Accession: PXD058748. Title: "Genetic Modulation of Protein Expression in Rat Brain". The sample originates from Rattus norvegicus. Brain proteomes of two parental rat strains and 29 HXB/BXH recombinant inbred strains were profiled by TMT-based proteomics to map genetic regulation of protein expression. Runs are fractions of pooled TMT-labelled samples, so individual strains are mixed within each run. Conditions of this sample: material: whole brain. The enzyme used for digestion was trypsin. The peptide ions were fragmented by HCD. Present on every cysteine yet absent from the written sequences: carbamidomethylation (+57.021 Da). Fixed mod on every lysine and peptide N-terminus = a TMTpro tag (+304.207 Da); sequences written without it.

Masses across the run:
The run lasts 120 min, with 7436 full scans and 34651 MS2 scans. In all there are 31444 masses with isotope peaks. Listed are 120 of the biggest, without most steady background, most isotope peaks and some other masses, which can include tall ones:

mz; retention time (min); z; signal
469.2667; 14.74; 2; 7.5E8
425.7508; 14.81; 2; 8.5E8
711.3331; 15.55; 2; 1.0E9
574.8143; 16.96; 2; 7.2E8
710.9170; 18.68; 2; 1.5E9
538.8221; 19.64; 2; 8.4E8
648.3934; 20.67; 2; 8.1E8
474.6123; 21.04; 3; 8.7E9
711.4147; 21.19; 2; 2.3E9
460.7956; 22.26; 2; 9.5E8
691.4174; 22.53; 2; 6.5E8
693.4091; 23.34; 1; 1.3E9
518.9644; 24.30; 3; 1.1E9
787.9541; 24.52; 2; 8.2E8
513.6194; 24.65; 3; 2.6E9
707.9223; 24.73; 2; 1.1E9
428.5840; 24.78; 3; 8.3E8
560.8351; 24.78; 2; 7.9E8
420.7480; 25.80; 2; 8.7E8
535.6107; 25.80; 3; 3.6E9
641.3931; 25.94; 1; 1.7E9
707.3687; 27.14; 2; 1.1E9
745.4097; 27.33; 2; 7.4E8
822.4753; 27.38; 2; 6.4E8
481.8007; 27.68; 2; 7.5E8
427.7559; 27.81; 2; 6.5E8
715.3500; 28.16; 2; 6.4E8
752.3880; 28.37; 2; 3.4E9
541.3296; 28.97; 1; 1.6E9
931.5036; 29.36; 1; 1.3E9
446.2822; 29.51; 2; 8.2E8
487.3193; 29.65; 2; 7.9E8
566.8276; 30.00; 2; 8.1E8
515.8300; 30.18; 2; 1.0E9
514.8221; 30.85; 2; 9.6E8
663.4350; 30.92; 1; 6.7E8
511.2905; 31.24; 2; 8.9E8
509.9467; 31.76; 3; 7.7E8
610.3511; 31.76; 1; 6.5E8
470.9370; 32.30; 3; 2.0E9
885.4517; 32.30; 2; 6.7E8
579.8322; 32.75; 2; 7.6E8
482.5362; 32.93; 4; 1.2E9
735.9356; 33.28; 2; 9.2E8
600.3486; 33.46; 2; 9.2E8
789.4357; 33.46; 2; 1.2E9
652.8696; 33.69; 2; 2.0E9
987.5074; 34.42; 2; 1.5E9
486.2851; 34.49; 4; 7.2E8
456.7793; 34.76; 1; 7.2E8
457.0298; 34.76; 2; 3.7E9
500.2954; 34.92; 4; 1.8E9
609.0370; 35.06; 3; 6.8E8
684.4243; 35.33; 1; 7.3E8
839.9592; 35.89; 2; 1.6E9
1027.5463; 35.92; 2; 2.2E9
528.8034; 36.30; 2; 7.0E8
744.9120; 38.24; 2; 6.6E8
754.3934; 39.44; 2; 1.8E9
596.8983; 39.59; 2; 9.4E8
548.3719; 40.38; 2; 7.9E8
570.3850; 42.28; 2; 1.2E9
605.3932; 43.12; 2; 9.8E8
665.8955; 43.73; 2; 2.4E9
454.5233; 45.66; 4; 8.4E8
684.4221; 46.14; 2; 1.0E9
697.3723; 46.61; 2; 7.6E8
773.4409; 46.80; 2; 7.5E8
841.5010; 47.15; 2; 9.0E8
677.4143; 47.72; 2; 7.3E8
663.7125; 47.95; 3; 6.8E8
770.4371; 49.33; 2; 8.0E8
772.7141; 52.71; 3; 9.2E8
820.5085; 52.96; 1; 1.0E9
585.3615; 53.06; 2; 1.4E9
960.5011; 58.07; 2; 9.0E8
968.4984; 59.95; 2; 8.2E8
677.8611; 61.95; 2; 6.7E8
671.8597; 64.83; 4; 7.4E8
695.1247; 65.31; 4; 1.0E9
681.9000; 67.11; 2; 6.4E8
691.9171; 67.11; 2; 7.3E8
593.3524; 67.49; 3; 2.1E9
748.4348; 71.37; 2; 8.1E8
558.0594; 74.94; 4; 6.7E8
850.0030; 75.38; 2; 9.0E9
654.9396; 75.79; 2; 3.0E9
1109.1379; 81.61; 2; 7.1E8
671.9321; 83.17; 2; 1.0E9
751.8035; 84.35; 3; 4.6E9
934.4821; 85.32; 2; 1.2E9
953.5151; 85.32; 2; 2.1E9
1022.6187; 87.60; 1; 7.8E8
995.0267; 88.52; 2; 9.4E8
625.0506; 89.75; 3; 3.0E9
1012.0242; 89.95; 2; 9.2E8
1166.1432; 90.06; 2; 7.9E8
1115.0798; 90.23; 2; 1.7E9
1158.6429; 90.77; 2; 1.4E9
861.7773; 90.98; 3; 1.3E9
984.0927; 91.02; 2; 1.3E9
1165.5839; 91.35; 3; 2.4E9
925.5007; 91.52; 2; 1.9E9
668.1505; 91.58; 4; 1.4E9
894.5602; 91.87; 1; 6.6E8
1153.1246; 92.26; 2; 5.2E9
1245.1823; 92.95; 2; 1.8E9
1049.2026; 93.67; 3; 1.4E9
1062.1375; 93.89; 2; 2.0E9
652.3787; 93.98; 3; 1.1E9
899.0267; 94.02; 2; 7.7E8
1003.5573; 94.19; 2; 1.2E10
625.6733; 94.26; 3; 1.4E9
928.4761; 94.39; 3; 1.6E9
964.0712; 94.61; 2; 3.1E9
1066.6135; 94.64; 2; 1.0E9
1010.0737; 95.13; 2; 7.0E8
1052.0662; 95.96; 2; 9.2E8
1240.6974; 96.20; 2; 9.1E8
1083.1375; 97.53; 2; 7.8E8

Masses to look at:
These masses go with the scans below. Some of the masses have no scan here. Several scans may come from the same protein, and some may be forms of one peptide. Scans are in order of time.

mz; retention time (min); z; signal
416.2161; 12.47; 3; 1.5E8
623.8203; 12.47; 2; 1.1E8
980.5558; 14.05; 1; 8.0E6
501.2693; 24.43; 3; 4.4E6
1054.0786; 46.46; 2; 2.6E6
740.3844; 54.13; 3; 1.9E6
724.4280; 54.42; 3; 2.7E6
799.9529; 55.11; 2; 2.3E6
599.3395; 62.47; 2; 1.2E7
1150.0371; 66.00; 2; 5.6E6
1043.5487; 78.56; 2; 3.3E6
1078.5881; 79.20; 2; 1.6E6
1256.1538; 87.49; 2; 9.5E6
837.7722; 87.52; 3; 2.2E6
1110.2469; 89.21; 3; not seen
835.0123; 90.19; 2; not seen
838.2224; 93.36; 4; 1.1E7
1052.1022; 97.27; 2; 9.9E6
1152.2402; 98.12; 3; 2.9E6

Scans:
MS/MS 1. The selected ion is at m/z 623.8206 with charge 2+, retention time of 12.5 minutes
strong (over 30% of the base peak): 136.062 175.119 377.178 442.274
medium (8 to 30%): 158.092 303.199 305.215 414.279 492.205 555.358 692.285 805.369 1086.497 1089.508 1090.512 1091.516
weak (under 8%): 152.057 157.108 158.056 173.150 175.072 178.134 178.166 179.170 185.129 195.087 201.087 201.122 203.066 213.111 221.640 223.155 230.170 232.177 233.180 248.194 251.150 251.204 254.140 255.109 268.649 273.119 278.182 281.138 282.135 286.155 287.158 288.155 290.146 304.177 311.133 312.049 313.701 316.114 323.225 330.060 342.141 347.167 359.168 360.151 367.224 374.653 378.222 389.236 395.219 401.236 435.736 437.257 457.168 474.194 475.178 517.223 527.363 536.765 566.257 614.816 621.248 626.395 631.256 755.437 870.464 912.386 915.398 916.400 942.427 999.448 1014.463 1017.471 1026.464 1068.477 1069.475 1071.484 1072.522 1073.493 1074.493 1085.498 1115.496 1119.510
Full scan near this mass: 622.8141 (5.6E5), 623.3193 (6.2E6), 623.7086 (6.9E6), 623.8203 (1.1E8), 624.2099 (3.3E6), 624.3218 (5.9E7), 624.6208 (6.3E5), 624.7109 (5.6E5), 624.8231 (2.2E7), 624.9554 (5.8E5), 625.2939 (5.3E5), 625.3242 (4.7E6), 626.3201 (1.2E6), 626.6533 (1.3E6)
Labelled peaks: 157.11 (y1-H2O), 158.09 (y1-NH3), 175.07 (internal-DS-CO), 175.12 (y1), 185.13 (internal-IA), 201.09 (internal-AE), 203.07 (internal-DS), 273.12 (y2-NH3), 290.15 (y2), 305.22 (cleaved tag), 316.11 (internal-AED), 359.17 (y3-H2O), 360.15 (y3-NH3), 377.18 (y3), 378.22 (b4 2+), 414.28 (a1), 435.74 (b5 2+), 442.27 (b1), 474.19 (y4-H2O), 475.18 (y4-NH3), 492.21 (y4), 527.36 (a2), 536.77 (b7 2+), 555.36 (b2), 614.82 (prec-H2O 2+), 621.25 (y5), 626.40 (b3), 692.29 (y6), 755.44 (b4), 805.37 (y7), 870.46 (b5), 1072.52 (b7)
Suggested sequence: HIAEDSDR (99%)

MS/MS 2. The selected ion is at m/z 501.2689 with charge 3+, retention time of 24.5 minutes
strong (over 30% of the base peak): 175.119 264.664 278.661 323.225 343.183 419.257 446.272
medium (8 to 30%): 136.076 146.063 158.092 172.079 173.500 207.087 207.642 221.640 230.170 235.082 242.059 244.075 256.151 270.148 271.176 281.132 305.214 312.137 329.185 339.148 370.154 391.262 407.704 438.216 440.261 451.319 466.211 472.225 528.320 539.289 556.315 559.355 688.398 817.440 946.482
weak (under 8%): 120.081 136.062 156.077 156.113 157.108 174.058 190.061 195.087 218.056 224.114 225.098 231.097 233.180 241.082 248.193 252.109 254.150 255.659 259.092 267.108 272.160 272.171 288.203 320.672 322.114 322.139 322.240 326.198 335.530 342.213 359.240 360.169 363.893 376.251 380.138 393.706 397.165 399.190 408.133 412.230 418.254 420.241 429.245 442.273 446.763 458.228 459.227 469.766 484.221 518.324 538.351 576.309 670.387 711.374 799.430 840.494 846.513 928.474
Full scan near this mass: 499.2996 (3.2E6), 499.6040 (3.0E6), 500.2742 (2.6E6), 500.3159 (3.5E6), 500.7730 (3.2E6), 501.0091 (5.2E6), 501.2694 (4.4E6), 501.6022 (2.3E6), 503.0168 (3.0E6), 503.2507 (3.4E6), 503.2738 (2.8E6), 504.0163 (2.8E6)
Labelled peaks: 157.11 (y1-H2O), 158.09 (y1-NH3), 175.12 (y1), 231.10 (internal-EE-CO), 241.08 (internal-EE-H2O), 254.15 (internal-ISA-H2O), 259.09 (internal-EE), 267.11 (internal-HE), 270.15 (b2-NH3 2+), 271.18 (y2-NH3), 272.16 (internal-ISA), 278.66 (b2 2+), 288.20 (y2), 305.21 (cleaved tag), 342.21 (y3-NH3), 343.18 (b3 2+), 359.24 (y3), 391.26 (a1), 399.19 (b4-NH3 2+), 407.70 (b4 2+), 419.26 (b1), 429.25 (y4-NH3), 446.27 (y4), 472.23 (b5 2+), 528.32 (a2), 539.29 (b2-NH3), 556.32 (b2), 559.36 (y5), 670.39 (y6-H2O), 688.40 (y6), 799.43 (y7-H2O), 817.44 (y7), 928.47 (y8-H2O), 946.48 (y8)
Suggested sequence: NHEEEISALR (99%)

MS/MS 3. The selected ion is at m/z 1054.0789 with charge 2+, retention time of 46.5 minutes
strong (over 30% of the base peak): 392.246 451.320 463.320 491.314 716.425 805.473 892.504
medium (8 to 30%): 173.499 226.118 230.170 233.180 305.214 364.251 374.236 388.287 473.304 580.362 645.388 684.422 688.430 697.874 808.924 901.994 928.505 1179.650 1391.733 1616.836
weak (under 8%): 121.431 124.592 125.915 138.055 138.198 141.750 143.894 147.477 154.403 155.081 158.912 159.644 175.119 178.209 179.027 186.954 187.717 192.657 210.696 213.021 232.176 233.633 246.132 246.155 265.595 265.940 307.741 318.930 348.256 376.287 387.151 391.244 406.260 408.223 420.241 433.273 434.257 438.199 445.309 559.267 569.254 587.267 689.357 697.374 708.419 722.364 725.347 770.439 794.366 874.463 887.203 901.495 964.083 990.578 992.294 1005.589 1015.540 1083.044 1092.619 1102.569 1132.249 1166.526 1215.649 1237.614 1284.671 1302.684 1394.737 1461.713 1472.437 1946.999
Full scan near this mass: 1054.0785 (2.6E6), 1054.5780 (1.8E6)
Labelled peaks: 155.08 (internal-PG), 226.12 (internal-PQ), 305.21 (cleaved tag), 364.25 (a1), 387.15 (internal-PDSS), 392.25 (b1), 438.20 (internal-PGAPD), 451.32 (y1), 463.32 (a2), 473.30 (b2-H2O), 491.31 (b2), 580.36 (y2), 587.27 (internal-PDSSLS), 645.39 (b4), 688.43 (a5), 708.42 (y3), 716.43 (b5), 805.47 (y4), 808.92 (y13 2+), 892.50 (y5), 928.51 (b7), 1005.59 (y6), 1015.54 (b8), 1092.62 (y7), 1102.57 (b9), 1179.65 (y8), 1215.65 (b10), 1284.67 (b11-H2O), 1302.68 (b11), 1391.73 (y10), 1616.84 (y13)
Suggested sequence: SVPGAPDSSLSPQEK (99%)

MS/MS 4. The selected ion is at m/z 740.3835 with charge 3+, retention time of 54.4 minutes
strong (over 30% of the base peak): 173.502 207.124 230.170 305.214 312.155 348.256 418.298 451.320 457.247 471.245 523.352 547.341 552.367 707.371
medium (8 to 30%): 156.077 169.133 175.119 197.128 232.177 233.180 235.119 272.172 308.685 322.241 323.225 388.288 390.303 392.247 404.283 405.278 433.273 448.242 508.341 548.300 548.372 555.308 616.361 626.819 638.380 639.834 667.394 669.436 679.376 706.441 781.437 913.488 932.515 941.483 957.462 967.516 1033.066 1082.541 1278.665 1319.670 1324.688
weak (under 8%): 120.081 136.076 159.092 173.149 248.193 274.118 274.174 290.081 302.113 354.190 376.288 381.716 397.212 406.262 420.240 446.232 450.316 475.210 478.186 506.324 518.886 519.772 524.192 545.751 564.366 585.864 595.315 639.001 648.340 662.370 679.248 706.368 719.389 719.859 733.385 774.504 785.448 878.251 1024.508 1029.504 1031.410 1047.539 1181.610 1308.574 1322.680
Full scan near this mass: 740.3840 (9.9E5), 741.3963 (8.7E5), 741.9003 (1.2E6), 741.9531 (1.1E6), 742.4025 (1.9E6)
Labelled peaks: 159.09 (Imm-W), 305.21 (cleaved tag), 312.16 (internal-PVD), 390.30 (a1), 418.30 (b1), 451.32 (y1), 471.25 (b5 2+), 519.77 (b6 2+), 524.19 (internal-ECPH), 547.34 (b2), 552.37 (y2), 626.82 (b8 2+), 639.83 (y8 2+), 667.39 (y3), 679.38 (a3), 707.37 (b3), 719.86 (b9 2+), 781.44 (y4), 913.49 (a5), 941.48 (b5), 967.52 (y5), 1082.54 (y6), 1181.61 (y7), 1278.67 (y8)
Suggested sequence: IECPHPVDWNDTK (99%)

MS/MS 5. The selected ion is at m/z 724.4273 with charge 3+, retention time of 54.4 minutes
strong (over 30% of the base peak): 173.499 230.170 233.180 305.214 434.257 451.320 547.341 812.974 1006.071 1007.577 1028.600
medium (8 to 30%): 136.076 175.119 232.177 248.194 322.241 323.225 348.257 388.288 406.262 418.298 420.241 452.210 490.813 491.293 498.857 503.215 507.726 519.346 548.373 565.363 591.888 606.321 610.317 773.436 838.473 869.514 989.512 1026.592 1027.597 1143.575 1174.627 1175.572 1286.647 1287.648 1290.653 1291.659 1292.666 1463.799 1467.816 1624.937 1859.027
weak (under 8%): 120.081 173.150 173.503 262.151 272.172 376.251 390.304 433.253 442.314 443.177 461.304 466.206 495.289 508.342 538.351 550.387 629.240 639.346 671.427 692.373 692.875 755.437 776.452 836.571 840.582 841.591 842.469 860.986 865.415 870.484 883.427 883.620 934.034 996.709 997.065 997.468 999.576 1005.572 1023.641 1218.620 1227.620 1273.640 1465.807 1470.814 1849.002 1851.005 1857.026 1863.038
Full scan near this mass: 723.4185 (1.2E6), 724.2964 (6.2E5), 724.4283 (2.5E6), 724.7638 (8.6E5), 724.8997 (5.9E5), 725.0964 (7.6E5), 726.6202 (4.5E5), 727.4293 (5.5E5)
Labelled peaks: 305.21 (cleaved tag), 406.26 (a1), 434.26 (b1), 442.31 (y2 2+), 443.18 (internal-PETD), 451.32 (y1), 498.86 (y3 2+), 519.35 (a2), 547.34 (b2), 591.89 (y5 2+), 629.24 (internal-PETDAD), 773.44 (b4), 812.97 (y9 2+), 860.99 (b10 2+), 869.51 (y10 2+), 883.62 (y2), 989.51 (b6), 996.71 (y3), 1175.57 (b8), 1624.94 (y9)
Suggested sequence: ELPETDADLKK (99%)

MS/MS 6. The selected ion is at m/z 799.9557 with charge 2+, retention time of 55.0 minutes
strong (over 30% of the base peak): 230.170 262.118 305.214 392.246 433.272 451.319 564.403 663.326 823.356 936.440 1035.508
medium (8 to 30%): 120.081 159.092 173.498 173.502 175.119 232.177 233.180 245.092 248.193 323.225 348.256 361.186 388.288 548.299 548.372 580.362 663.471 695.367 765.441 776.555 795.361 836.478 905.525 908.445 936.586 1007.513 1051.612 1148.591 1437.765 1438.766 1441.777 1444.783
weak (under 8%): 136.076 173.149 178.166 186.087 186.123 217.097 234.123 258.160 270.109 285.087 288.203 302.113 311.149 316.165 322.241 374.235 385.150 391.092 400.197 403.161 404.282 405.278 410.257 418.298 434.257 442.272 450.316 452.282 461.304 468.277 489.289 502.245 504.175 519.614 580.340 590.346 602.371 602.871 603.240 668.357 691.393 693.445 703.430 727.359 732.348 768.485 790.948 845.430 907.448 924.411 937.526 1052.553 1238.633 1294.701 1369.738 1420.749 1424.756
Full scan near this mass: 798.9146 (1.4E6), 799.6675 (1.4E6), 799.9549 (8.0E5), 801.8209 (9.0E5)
Labelled peaks: 305.21 (cleaved tag), 391.09 (internal-DDC), 405.28 (a1), 433.27 (b1), 451.32 (y1), 504.18 (internal-DDCL), 548.30 (b2), 564.40 (y2), 663.33 (b3), 663.47 (y3), 776.56 (y4), 790.95 (prec-H2O 2+), 795.36 (a4), 823.36 (b4), 908.45 (a5), 936.44 (b5), 936.59 (y5), 1007.51 (a6), 1035.51 (b6), 1051.61 (y6), 1148.59 (b7)
Suggested sequence: QDDCLVLK (99%)

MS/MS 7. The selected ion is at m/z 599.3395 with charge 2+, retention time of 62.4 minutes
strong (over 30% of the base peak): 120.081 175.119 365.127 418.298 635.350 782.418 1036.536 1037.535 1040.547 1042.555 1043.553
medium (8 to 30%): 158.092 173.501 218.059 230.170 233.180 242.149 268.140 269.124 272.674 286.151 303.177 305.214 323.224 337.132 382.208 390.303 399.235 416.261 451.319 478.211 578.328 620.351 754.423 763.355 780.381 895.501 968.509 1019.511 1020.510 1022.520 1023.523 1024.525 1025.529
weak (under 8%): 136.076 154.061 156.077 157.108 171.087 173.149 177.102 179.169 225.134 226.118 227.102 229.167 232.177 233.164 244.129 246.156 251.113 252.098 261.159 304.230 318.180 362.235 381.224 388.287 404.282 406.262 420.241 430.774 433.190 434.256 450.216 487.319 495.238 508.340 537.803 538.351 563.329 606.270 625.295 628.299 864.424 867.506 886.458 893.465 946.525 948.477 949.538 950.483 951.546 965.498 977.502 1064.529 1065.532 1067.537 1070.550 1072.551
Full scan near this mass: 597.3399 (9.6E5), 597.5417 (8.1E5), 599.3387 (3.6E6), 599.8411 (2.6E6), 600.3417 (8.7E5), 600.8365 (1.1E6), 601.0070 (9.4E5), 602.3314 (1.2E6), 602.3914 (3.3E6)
Labelled peaks: 120.08 (Imm-F), 157.11 (y1-H2O), 158.09 (y1-NH3), 175.12 (y1), 286.15 (y2-NH3), 303.18 (y2), 305.21 (cleaved tag), 318.18 (internal-GFL), 365.13 (internal-CGF), 390.30 (a1), 399.24 (y3-NH3), 416.26 (y3), 418.30 (b1), 478.21 (internal-CGFL), 563.33 (y4), 578.33 (b2), 620.35 (y5), 635.35 (b3), 754.42 (a4), 763.36 (y6-NH3), 780.38 (y6), 782.42 (b4), 867.51 (a5), 895.50 (b5)
Suggested sequence: ICGFLQR (99%)

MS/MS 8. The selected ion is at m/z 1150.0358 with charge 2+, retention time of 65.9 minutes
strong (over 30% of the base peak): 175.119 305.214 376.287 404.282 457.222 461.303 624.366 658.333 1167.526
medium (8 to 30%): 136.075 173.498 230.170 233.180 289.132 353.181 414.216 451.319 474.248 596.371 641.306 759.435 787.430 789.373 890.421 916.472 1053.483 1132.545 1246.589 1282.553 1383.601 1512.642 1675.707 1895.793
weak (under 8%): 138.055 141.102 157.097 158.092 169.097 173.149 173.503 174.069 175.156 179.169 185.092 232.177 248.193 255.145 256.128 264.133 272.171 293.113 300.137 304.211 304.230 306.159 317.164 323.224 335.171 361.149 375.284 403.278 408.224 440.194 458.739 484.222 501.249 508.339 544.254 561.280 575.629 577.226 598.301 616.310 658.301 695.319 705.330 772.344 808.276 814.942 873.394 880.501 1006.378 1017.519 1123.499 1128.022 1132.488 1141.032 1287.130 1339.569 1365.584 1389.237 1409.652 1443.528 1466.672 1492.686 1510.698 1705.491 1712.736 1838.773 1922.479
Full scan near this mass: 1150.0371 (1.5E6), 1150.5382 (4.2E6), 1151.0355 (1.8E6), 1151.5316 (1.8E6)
Labelled peaks: 136.08 (Imm-Y), 141.10 (internal-PA-CO), 157.10 (internal-PS-CO), 158.09 (y1-NH3), 169.10 (internal-PA), 175.12 (y1), 185.09 (internal-PS), 256.13 (internal-SPA), 289.13 (y2-NH3), 293.11 (internal-YE), 300.14 (internal-PAM), 305.21 (cleaved tag), 306.16 (y2), 353.18 (internal-PSPA), 376.29 (a1), 404.28 (b1), 457.22 (y4-NH3), 461.30 (b2), 474.25 (y4), 484.22 (internal-PSPAM), 544.25 (y5-NH3), 561.28 (y5), 596.37 (a3), 624.37 (b3), 641.31 (y6-NH3), 658.33 (y6), 759.44 (a4), 772.34 (y7-NH3), 787.43 (b4), 789.37 (y7), 873.39 (y8-NH3), 890.42 (y8), 916.47 (b5), 1017.52 (b6), 1053.48 (y9), 1132.55 (b7), 1141.03 (prec-H2O 2+), 1167.53 (y10), 1246.59 (b8), 1282.55 (y11), 1365.58 (y12-H2O), 1383.60 (y12), 1409.65 (b9), 1492.69 (b10-H2O), 1510.70 (b10), 1512.64 (y13), 1675.71 (y14), 1838.77 (y15), 1895.79 (y16)
Suggested sequence: VGYYETDNYTMPSPAMR (99%)

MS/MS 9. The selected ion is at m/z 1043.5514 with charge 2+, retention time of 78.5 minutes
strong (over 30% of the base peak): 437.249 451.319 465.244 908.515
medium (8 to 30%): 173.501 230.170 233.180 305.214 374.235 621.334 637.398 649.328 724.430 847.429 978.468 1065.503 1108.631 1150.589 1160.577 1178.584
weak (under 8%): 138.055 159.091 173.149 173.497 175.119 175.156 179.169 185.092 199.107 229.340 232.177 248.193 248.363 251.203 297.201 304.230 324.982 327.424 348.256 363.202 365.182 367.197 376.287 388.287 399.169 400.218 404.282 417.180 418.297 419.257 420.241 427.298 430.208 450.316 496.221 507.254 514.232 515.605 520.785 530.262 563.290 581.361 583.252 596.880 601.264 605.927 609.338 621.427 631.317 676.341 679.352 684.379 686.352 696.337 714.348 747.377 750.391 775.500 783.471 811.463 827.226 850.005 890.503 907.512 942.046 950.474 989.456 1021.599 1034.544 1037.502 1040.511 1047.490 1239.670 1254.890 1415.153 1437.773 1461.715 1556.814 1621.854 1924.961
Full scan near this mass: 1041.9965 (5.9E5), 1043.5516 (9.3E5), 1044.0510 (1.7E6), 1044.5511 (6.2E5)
Labelled peaks: 159.09 (Imm-W), 185.09 (internal-PS), 199.11 (internal-PT), 305.21 (cleaved tag), 417.18 (internal-SPTM), 437.25 (a1), 451.32 (y1), 465.24 (b1), 514.23 (internal-PSPTM), 530.26 (internal-PTMSL), 601.26 (internal-PSPTMS), 621.33 (a3), 631.32 (b3-H2O), 637.40 (y2), 649.33 (b3), 724.43 (y3), 811.46 (y4), 847.43 (b5), 890.50 (y5-H2O), 908.52 (y5), 950.47 (a6), 978.47 (b6), 1021.60 (y6), 1034.54 (prec-H2O 2+), 1037.50 (a7), 1047.49 (b7-H2O), 1065.50 (b7), 1108.63 (y7), 1150.59 (a8), 1160.58 (b8-H2O), 1178.58 (b8), 1239.67 (y8), 1437.77 (y10), 1621.85 (y12)
Suggested sequence: CPSPTMSLPSSWK (99%)

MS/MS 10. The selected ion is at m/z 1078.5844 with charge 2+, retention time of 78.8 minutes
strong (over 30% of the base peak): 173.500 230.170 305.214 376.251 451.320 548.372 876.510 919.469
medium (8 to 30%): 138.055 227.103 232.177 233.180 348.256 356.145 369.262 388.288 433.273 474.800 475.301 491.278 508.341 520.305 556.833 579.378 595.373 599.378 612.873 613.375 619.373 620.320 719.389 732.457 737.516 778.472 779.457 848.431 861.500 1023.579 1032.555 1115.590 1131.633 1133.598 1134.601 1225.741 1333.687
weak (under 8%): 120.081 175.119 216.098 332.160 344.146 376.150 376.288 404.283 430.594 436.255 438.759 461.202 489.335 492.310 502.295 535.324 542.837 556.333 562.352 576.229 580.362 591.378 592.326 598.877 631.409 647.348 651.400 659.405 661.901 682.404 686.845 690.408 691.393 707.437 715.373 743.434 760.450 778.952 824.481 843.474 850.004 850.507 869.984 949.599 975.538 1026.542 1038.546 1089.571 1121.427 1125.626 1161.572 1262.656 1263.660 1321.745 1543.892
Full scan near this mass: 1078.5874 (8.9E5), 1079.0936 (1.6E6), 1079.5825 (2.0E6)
Labelled peaks: 120.08 (Imm-F), 305.21 (cleaved tag), 344.15 (internal-DEV), 348.26 (a1), 376.25 (b1), 451.32 (y1), 491.28 (b2), 508.34 (y2), 592.33 (a3), 595.37 (y3), 620.32 (b3), 682.40 (y4), 691.39 (a4), 719.39 (b4), 779.46 (y5), 848.43 (b5), 876.51 (y6), 919.47 (b6), 1023.58 (y7), 1032.56 (b7), 1115.59 (b8-H2O), 1133.60 (b8), 1134.60 (b8 isotope), 1262.66 (b9-H2O), 1263.66 (b9-H2O isotope)
Suggested sequence: ADEVEALTFPPSSGK (99%)
Further peaks fit a co-eluting peptide: AGSVLENGVSDFEPK [z=2] - 433.27 (b2), 520.31 (b3), 548.37 (y2), 619.37 (b4), 732.46 (b5), 824.48 (y4), 861.50 (b6), 975.54 (b7), 1026.54 (y6), 1131.63 (b9), 1333.69 (b11)

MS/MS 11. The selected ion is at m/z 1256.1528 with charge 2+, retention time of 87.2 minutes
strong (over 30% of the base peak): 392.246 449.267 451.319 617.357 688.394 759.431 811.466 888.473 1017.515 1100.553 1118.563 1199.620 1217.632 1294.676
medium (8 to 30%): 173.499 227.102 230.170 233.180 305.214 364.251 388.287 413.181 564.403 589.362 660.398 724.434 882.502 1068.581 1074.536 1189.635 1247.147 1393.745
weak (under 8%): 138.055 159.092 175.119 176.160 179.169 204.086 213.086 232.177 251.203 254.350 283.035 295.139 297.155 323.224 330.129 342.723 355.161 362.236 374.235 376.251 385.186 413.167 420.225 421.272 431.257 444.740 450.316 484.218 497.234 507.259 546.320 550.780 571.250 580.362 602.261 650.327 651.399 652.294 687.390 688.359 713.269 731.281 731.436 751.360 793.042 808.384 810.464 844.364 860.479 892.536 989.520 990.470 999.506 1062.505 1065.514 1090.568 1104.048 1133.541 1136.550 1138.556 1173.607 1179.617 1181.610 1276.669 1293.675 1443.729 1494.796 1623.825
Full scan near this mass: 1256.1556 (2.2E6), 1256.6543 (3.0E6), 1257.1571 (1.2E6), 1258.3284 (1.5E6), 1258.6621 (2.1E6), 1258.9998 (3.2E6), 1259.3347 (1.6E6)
Labelled peaks: 159.09 (Imm-W), 227.10 (internal-PE), 297.16 (internal-GPAA), 305.21 (cleaved tag), 330.13 (internal-AEE), 364.25 (a1), 392.25 (b1), 413.18 (internal-PEW), 421.27 (a2), 431.26 (b2-H2O), 449.27 (b2), 451.32 (y1), 484.22 (internal-PEWA), 546.32 (b3), 564.40 (y2), 571.25 (internal-PEWAS), 589.36 (a4), 617.36 (b4), 660.40 (a5), 688.39 (b5), 724.43 (y3), 731.28 (internal-PEWASC), 731.44 (a6), 759.43 (b6), 811.47 (y4), 860.48 (a7), 882.50 (y5), 888.47 (b7), 989.52 (a8), 999.51 (b8-H2O), 1017.52 (b8), 1068.58 (y6), 1090.57 (a9), 1100.55 (b9-H2O), 1118.56 (b9), 1179.62 (y7-H2O), 1189.64 (a10), 1199.62 (b10-H2O), 1217.63 (b10), 1247.15 (prec-H2O 2+), 1276.67 (y8-H2O), 1294.68 (y8), 1393.75 (y9), 1443.73 (b12), 1494.80 (y10), 1623.83 (y11)
Suggested sequence: SGPAAAEETVPEWASCLK (99%)

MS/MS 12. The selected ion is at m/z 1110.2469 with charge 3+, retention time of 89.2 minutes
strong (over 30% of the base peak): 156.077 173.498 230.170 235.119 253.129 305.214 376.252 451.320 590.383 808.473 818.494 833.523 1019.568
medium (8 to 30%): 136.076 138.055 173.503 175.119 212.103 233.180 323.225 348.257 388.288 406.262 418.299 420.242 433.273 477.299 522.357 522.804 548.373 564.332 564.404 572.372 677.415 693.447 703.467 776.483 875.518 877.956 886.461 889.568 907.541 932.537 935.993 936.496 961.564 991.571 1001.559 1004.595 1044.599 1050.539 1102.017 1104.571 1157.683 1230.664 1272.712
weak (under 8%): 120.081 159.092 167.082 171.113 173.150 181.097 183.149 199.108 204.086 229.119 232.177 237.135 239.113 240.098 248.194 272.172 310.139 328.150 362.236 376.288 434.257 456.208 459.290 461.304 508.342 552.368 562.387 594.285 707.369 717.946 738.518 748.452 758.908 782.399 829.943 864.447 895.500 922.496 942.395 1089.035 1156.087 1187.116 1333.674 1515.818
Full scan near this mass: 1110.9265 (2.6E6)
Labelled peaks: 159.09 (Imm-W), 305.21 (cleaved tag), 310.14 (internal-PTE-H2O), 328.15 (internal-PTE), 348.26 (a1), 376.25 (b1), 451.32 (y1), 456.21 (internal-PTEQ), 459.29 (b2-H2O), 477.30 (b2), 522.80 (y6 2+), 562.39 (a3), 564.40 (y2), 572.37 (b3-H2O), 590.38 (b3), 693.45 (y3), 703.47 (b4), 808.47 (y4), 818.49 (b5), 875.52 (b6), 877.96 (y12-NH3 2+), 886.46 (y12 2+), 907.54 (y5), 932.54 (b7), 991.57 (a8), 1001.56 (b8-H2O), 1019.57 (b8), 1044.60 (y6), 1104.57 (prec-NH3 3+), 1157.68 (y7), 1230.66 (b10), 1272.71 (y8), 1515.82 (y10)
Suggested sequence: ATILDGGSPNPTEQQGWDLHVDEIK (99%)

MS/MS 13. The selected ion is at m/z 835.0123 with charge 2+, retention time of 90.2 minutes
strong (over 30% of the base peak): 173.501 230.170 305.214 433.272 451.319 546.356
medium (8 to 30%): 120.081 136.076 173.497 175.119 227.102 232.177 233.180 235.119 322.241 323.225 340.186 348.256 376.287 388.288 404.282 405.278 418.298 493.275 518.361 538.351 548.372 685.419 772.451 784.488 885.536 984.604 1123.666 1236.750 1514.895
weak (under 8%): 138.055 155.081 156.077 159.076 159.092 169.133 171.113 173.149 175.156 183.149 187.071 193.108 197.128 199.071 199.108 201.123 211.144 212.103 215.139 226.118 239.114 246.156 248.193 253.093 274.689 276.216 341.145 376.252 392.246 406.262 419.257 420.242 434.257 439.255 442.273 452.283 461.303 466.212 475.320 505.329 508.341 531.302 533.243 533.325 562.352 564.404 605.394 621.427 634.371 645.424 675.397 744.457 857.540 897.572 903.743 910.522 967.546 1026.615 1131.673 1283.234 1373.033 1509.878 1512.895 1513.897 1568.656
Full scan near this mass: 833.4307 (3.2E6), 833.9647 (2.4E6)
Labelled peaks: 120.08 (Imm-F), 183.15 (internal-LP-CO), 199.11 (internal-PE-CO), 211.14 (internal-LP), 227.10 (internal-PE), 305.21 (cleaved tag), 340.19 (internal-LPE), 405.28 (a1), 433.27 (b1), 439.26 (internal-PEIV), 451.32 (y1), 518.36 (a2), 538.35 (y2), 546.36 (b2), 685.42 (y3), 744.46 (a4), 772.45 (b4), 784.49 (y4), 857.54 (a5), 885.54 (b5), 897.57 (y5), 984.60 (b6), 1026.62 (y6), 1123.67 (y7), 1131.67 (b7), 1236.75 (y8)
Suggested sequence: QLPEIVFSK (99%)

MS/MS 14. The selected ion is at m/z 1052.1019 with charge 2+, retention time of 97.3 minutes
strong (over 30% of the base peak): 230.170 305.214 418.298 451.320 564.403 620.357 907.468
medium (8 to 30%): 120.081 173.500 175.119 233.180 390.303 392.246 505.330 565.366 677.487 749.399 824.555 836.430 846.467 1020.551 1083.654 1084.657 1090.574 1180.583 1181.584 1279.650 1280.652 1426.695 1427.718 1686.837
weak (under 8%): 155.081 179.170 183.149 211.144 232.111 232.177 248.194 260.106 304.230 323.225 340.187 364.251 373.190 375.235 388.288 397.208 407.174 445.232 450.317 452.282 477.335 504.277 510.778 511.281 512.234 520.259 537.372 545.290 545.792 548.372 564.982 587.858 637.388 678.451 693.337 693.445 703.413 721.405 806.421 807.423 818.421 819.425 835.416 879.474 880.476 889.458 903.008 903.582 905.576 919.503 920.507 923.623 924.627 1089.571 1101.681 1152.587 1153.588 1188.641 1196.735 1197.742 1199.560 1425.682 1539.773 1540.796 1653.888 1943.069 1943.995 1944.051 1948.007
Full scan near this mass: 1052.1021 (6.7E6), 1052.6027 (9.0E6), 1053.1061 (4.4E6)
Labelled peaks: 120.08 (Imm-F), 232.11 (internal-CV-CO), 260.11 (internal-CV), 305.21 (cleaved tag), 364.25 (a1), 373.19 (internal-LCV), 392.25 (b1), 407.17 (internal-CVF), 451.32 (y1), 477.34 (a2), 505.33 (b2), 520.26 (internal-LCVF), 564.40 (y2), 620.36 (b3), 677.49 (y3), 721.41 (a4), 749.40 (b4), 818.42 (b5-H2O), 824.56 (y4), 836.43 (b5), 879.47 (a6), 889.46 (b6-H2O), 907.47 (b6), 923.62 (y5), 1020.55 (b7), 1083.65 (y6), 1084.66 (y6 isotope), 1152.59 (a8), 1180.58 (b8), 1181.58 (b8 isotope), 1196.74 (y7), 1197.74 (y7 isotope), 1279.65 (b9), 1280.65 (b9 isotope)
Suggested sequence: SLDESALCVFILK (99%)
Further peaks fit a co-eluting peptide: LFIGGLSFETTEESLR [z=2] - 175.12 (y1), 375.24 (y3), 504.28 (y4), 565.37 (b2), 678.45 (b3), 835.42 (y7), 905.58 (b6), 1425.68 (y13)

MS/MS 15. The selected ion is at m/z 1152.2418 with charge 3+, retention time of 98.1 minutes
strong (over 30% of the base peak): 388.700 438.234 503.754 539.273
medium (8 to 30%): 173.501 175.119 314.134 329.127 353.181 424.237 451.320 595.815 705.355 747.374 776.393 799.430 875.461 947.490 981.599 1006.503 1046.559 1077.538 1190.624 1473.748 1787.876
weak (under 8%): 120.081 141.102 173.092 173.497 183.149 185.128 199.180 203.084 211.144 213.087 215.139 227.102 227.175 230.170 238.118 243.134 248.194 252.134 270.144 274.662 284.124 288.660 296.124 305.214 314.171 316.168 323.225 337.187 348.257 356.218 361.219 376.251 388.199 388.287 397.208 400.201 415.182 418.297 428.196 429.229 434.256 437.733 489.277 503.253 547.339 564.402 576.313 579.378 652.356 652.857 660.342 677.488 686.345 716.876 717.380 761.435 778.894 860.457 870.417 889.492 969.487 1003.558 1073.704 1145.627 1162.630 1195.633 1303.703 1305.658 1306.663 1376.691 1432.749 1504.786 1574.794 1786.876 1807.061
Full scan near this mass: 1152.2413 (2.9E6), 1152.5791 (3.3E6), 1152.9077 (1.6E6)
Labelled peaks: 175.12 (y1), 305.21 (cleaved tag), 361.22 (y3), 489.28 (y4), 576.31 (b3-CH4SO), 660.34 (y6), 705.36 (b4-CH4SO), 747.37 (y7), 776.39 (b5-CH4SO), 778.89 (y15-H2O 2+), 860.46 (y8), 875.46 (b6-CH4SO), 947.49 (y9), 1006.50 (b7-CH4SO), 1046.56 (y10), 1077.54 (b8-CH4SO), 1145.63 (y11), 1190.62 (b9-CH4SO), 1303.70 (b10-CH4SO), 1305.66 (y12), 1306.66 (y12 isotope), 1376.69 (y13), 1432.75 (b11-CH4SO), 1473.75 (y14), 1574.79 (y15), 1786.88 (y17), 1787.88 (y17 isotope)
Suggested sequence: M[Oxidation]GMEAVMALLEATPDTPACVVSLSGNQSVR (40%); MGMEAVM[Oxidation]ALLEATPDTPACVVSLSGNQSVR (35%); MGM[Oxidation]EAVMALLEATPDTPACVVSLSGNQSVR (10%)

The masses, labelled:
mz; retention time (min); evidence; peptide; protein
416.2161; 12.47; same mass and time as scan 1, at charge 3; HIAEDSDR; Tpm2 (or a close relative)
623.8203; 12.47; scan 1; HIAEDSDR; Tpm2 (or a close relative)
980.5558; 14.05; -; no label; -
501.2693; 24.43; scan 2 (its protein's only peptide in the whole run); NHEEEISALR; Krt19 (or a close relative) (rests on one peptide)
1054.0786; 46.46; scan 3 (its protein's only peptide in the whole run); SVPGAPDSSLSPQEK; Tyw1 (rests on one peptide)
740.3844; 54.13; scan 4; IECPHPVDWNDTK; Dhx36
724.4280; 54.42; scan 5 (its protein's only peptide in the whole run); ELPETDADLKK; Hpf1 (rests on one peptide)
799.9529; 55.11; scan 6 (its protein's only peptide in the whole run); QDDCLVLK; Fmnl1 (rests on one peptide)
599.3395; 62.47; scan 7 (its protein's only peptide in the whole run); ICGFLQR; Gad1 (rests on one peptide)
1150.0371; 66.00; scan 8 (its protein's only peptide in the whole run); VGYYETDNYTMPSPAMR; Faah (rests on one peptide)
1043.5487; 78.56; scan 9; CPSPTMSLPSSWK; Synpo
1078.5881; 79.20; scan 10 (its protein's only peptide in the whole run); ADEVEALTFPPSSGK; Strn (rests on one peptide)
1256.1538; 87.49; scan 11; SGPAAAEETVPEWASCLK; Synpo
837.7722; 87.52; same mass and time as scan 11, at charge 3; SGPAAAEETVPEWASCLK; Synpo
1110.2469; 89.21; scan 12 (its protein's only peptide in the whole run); ATILDGGSPNPTEQQGWDLHVDEIK; Nwd1 (rests on one peptide)
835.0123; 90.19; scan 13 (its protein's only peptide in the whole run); QLPEIVFSK; Gpr107 (rests on one peptide)
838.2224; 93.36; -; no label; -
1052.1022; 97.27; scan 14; SLDESALCVFILK; Plxna4
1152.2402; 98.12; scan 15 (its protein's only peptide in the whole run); M[Oxidation]GMEAVMALLEATPDTPACVVSLSGNQSVR (site uncertain); Pfkl (rests on one peptide)

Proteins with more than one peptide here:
- Scans 9 and 11: 2 peptides of Synaptopodin (Synpo, Q9Z327). These scans cover residues 673-690 and 740-752 of its 931 residues.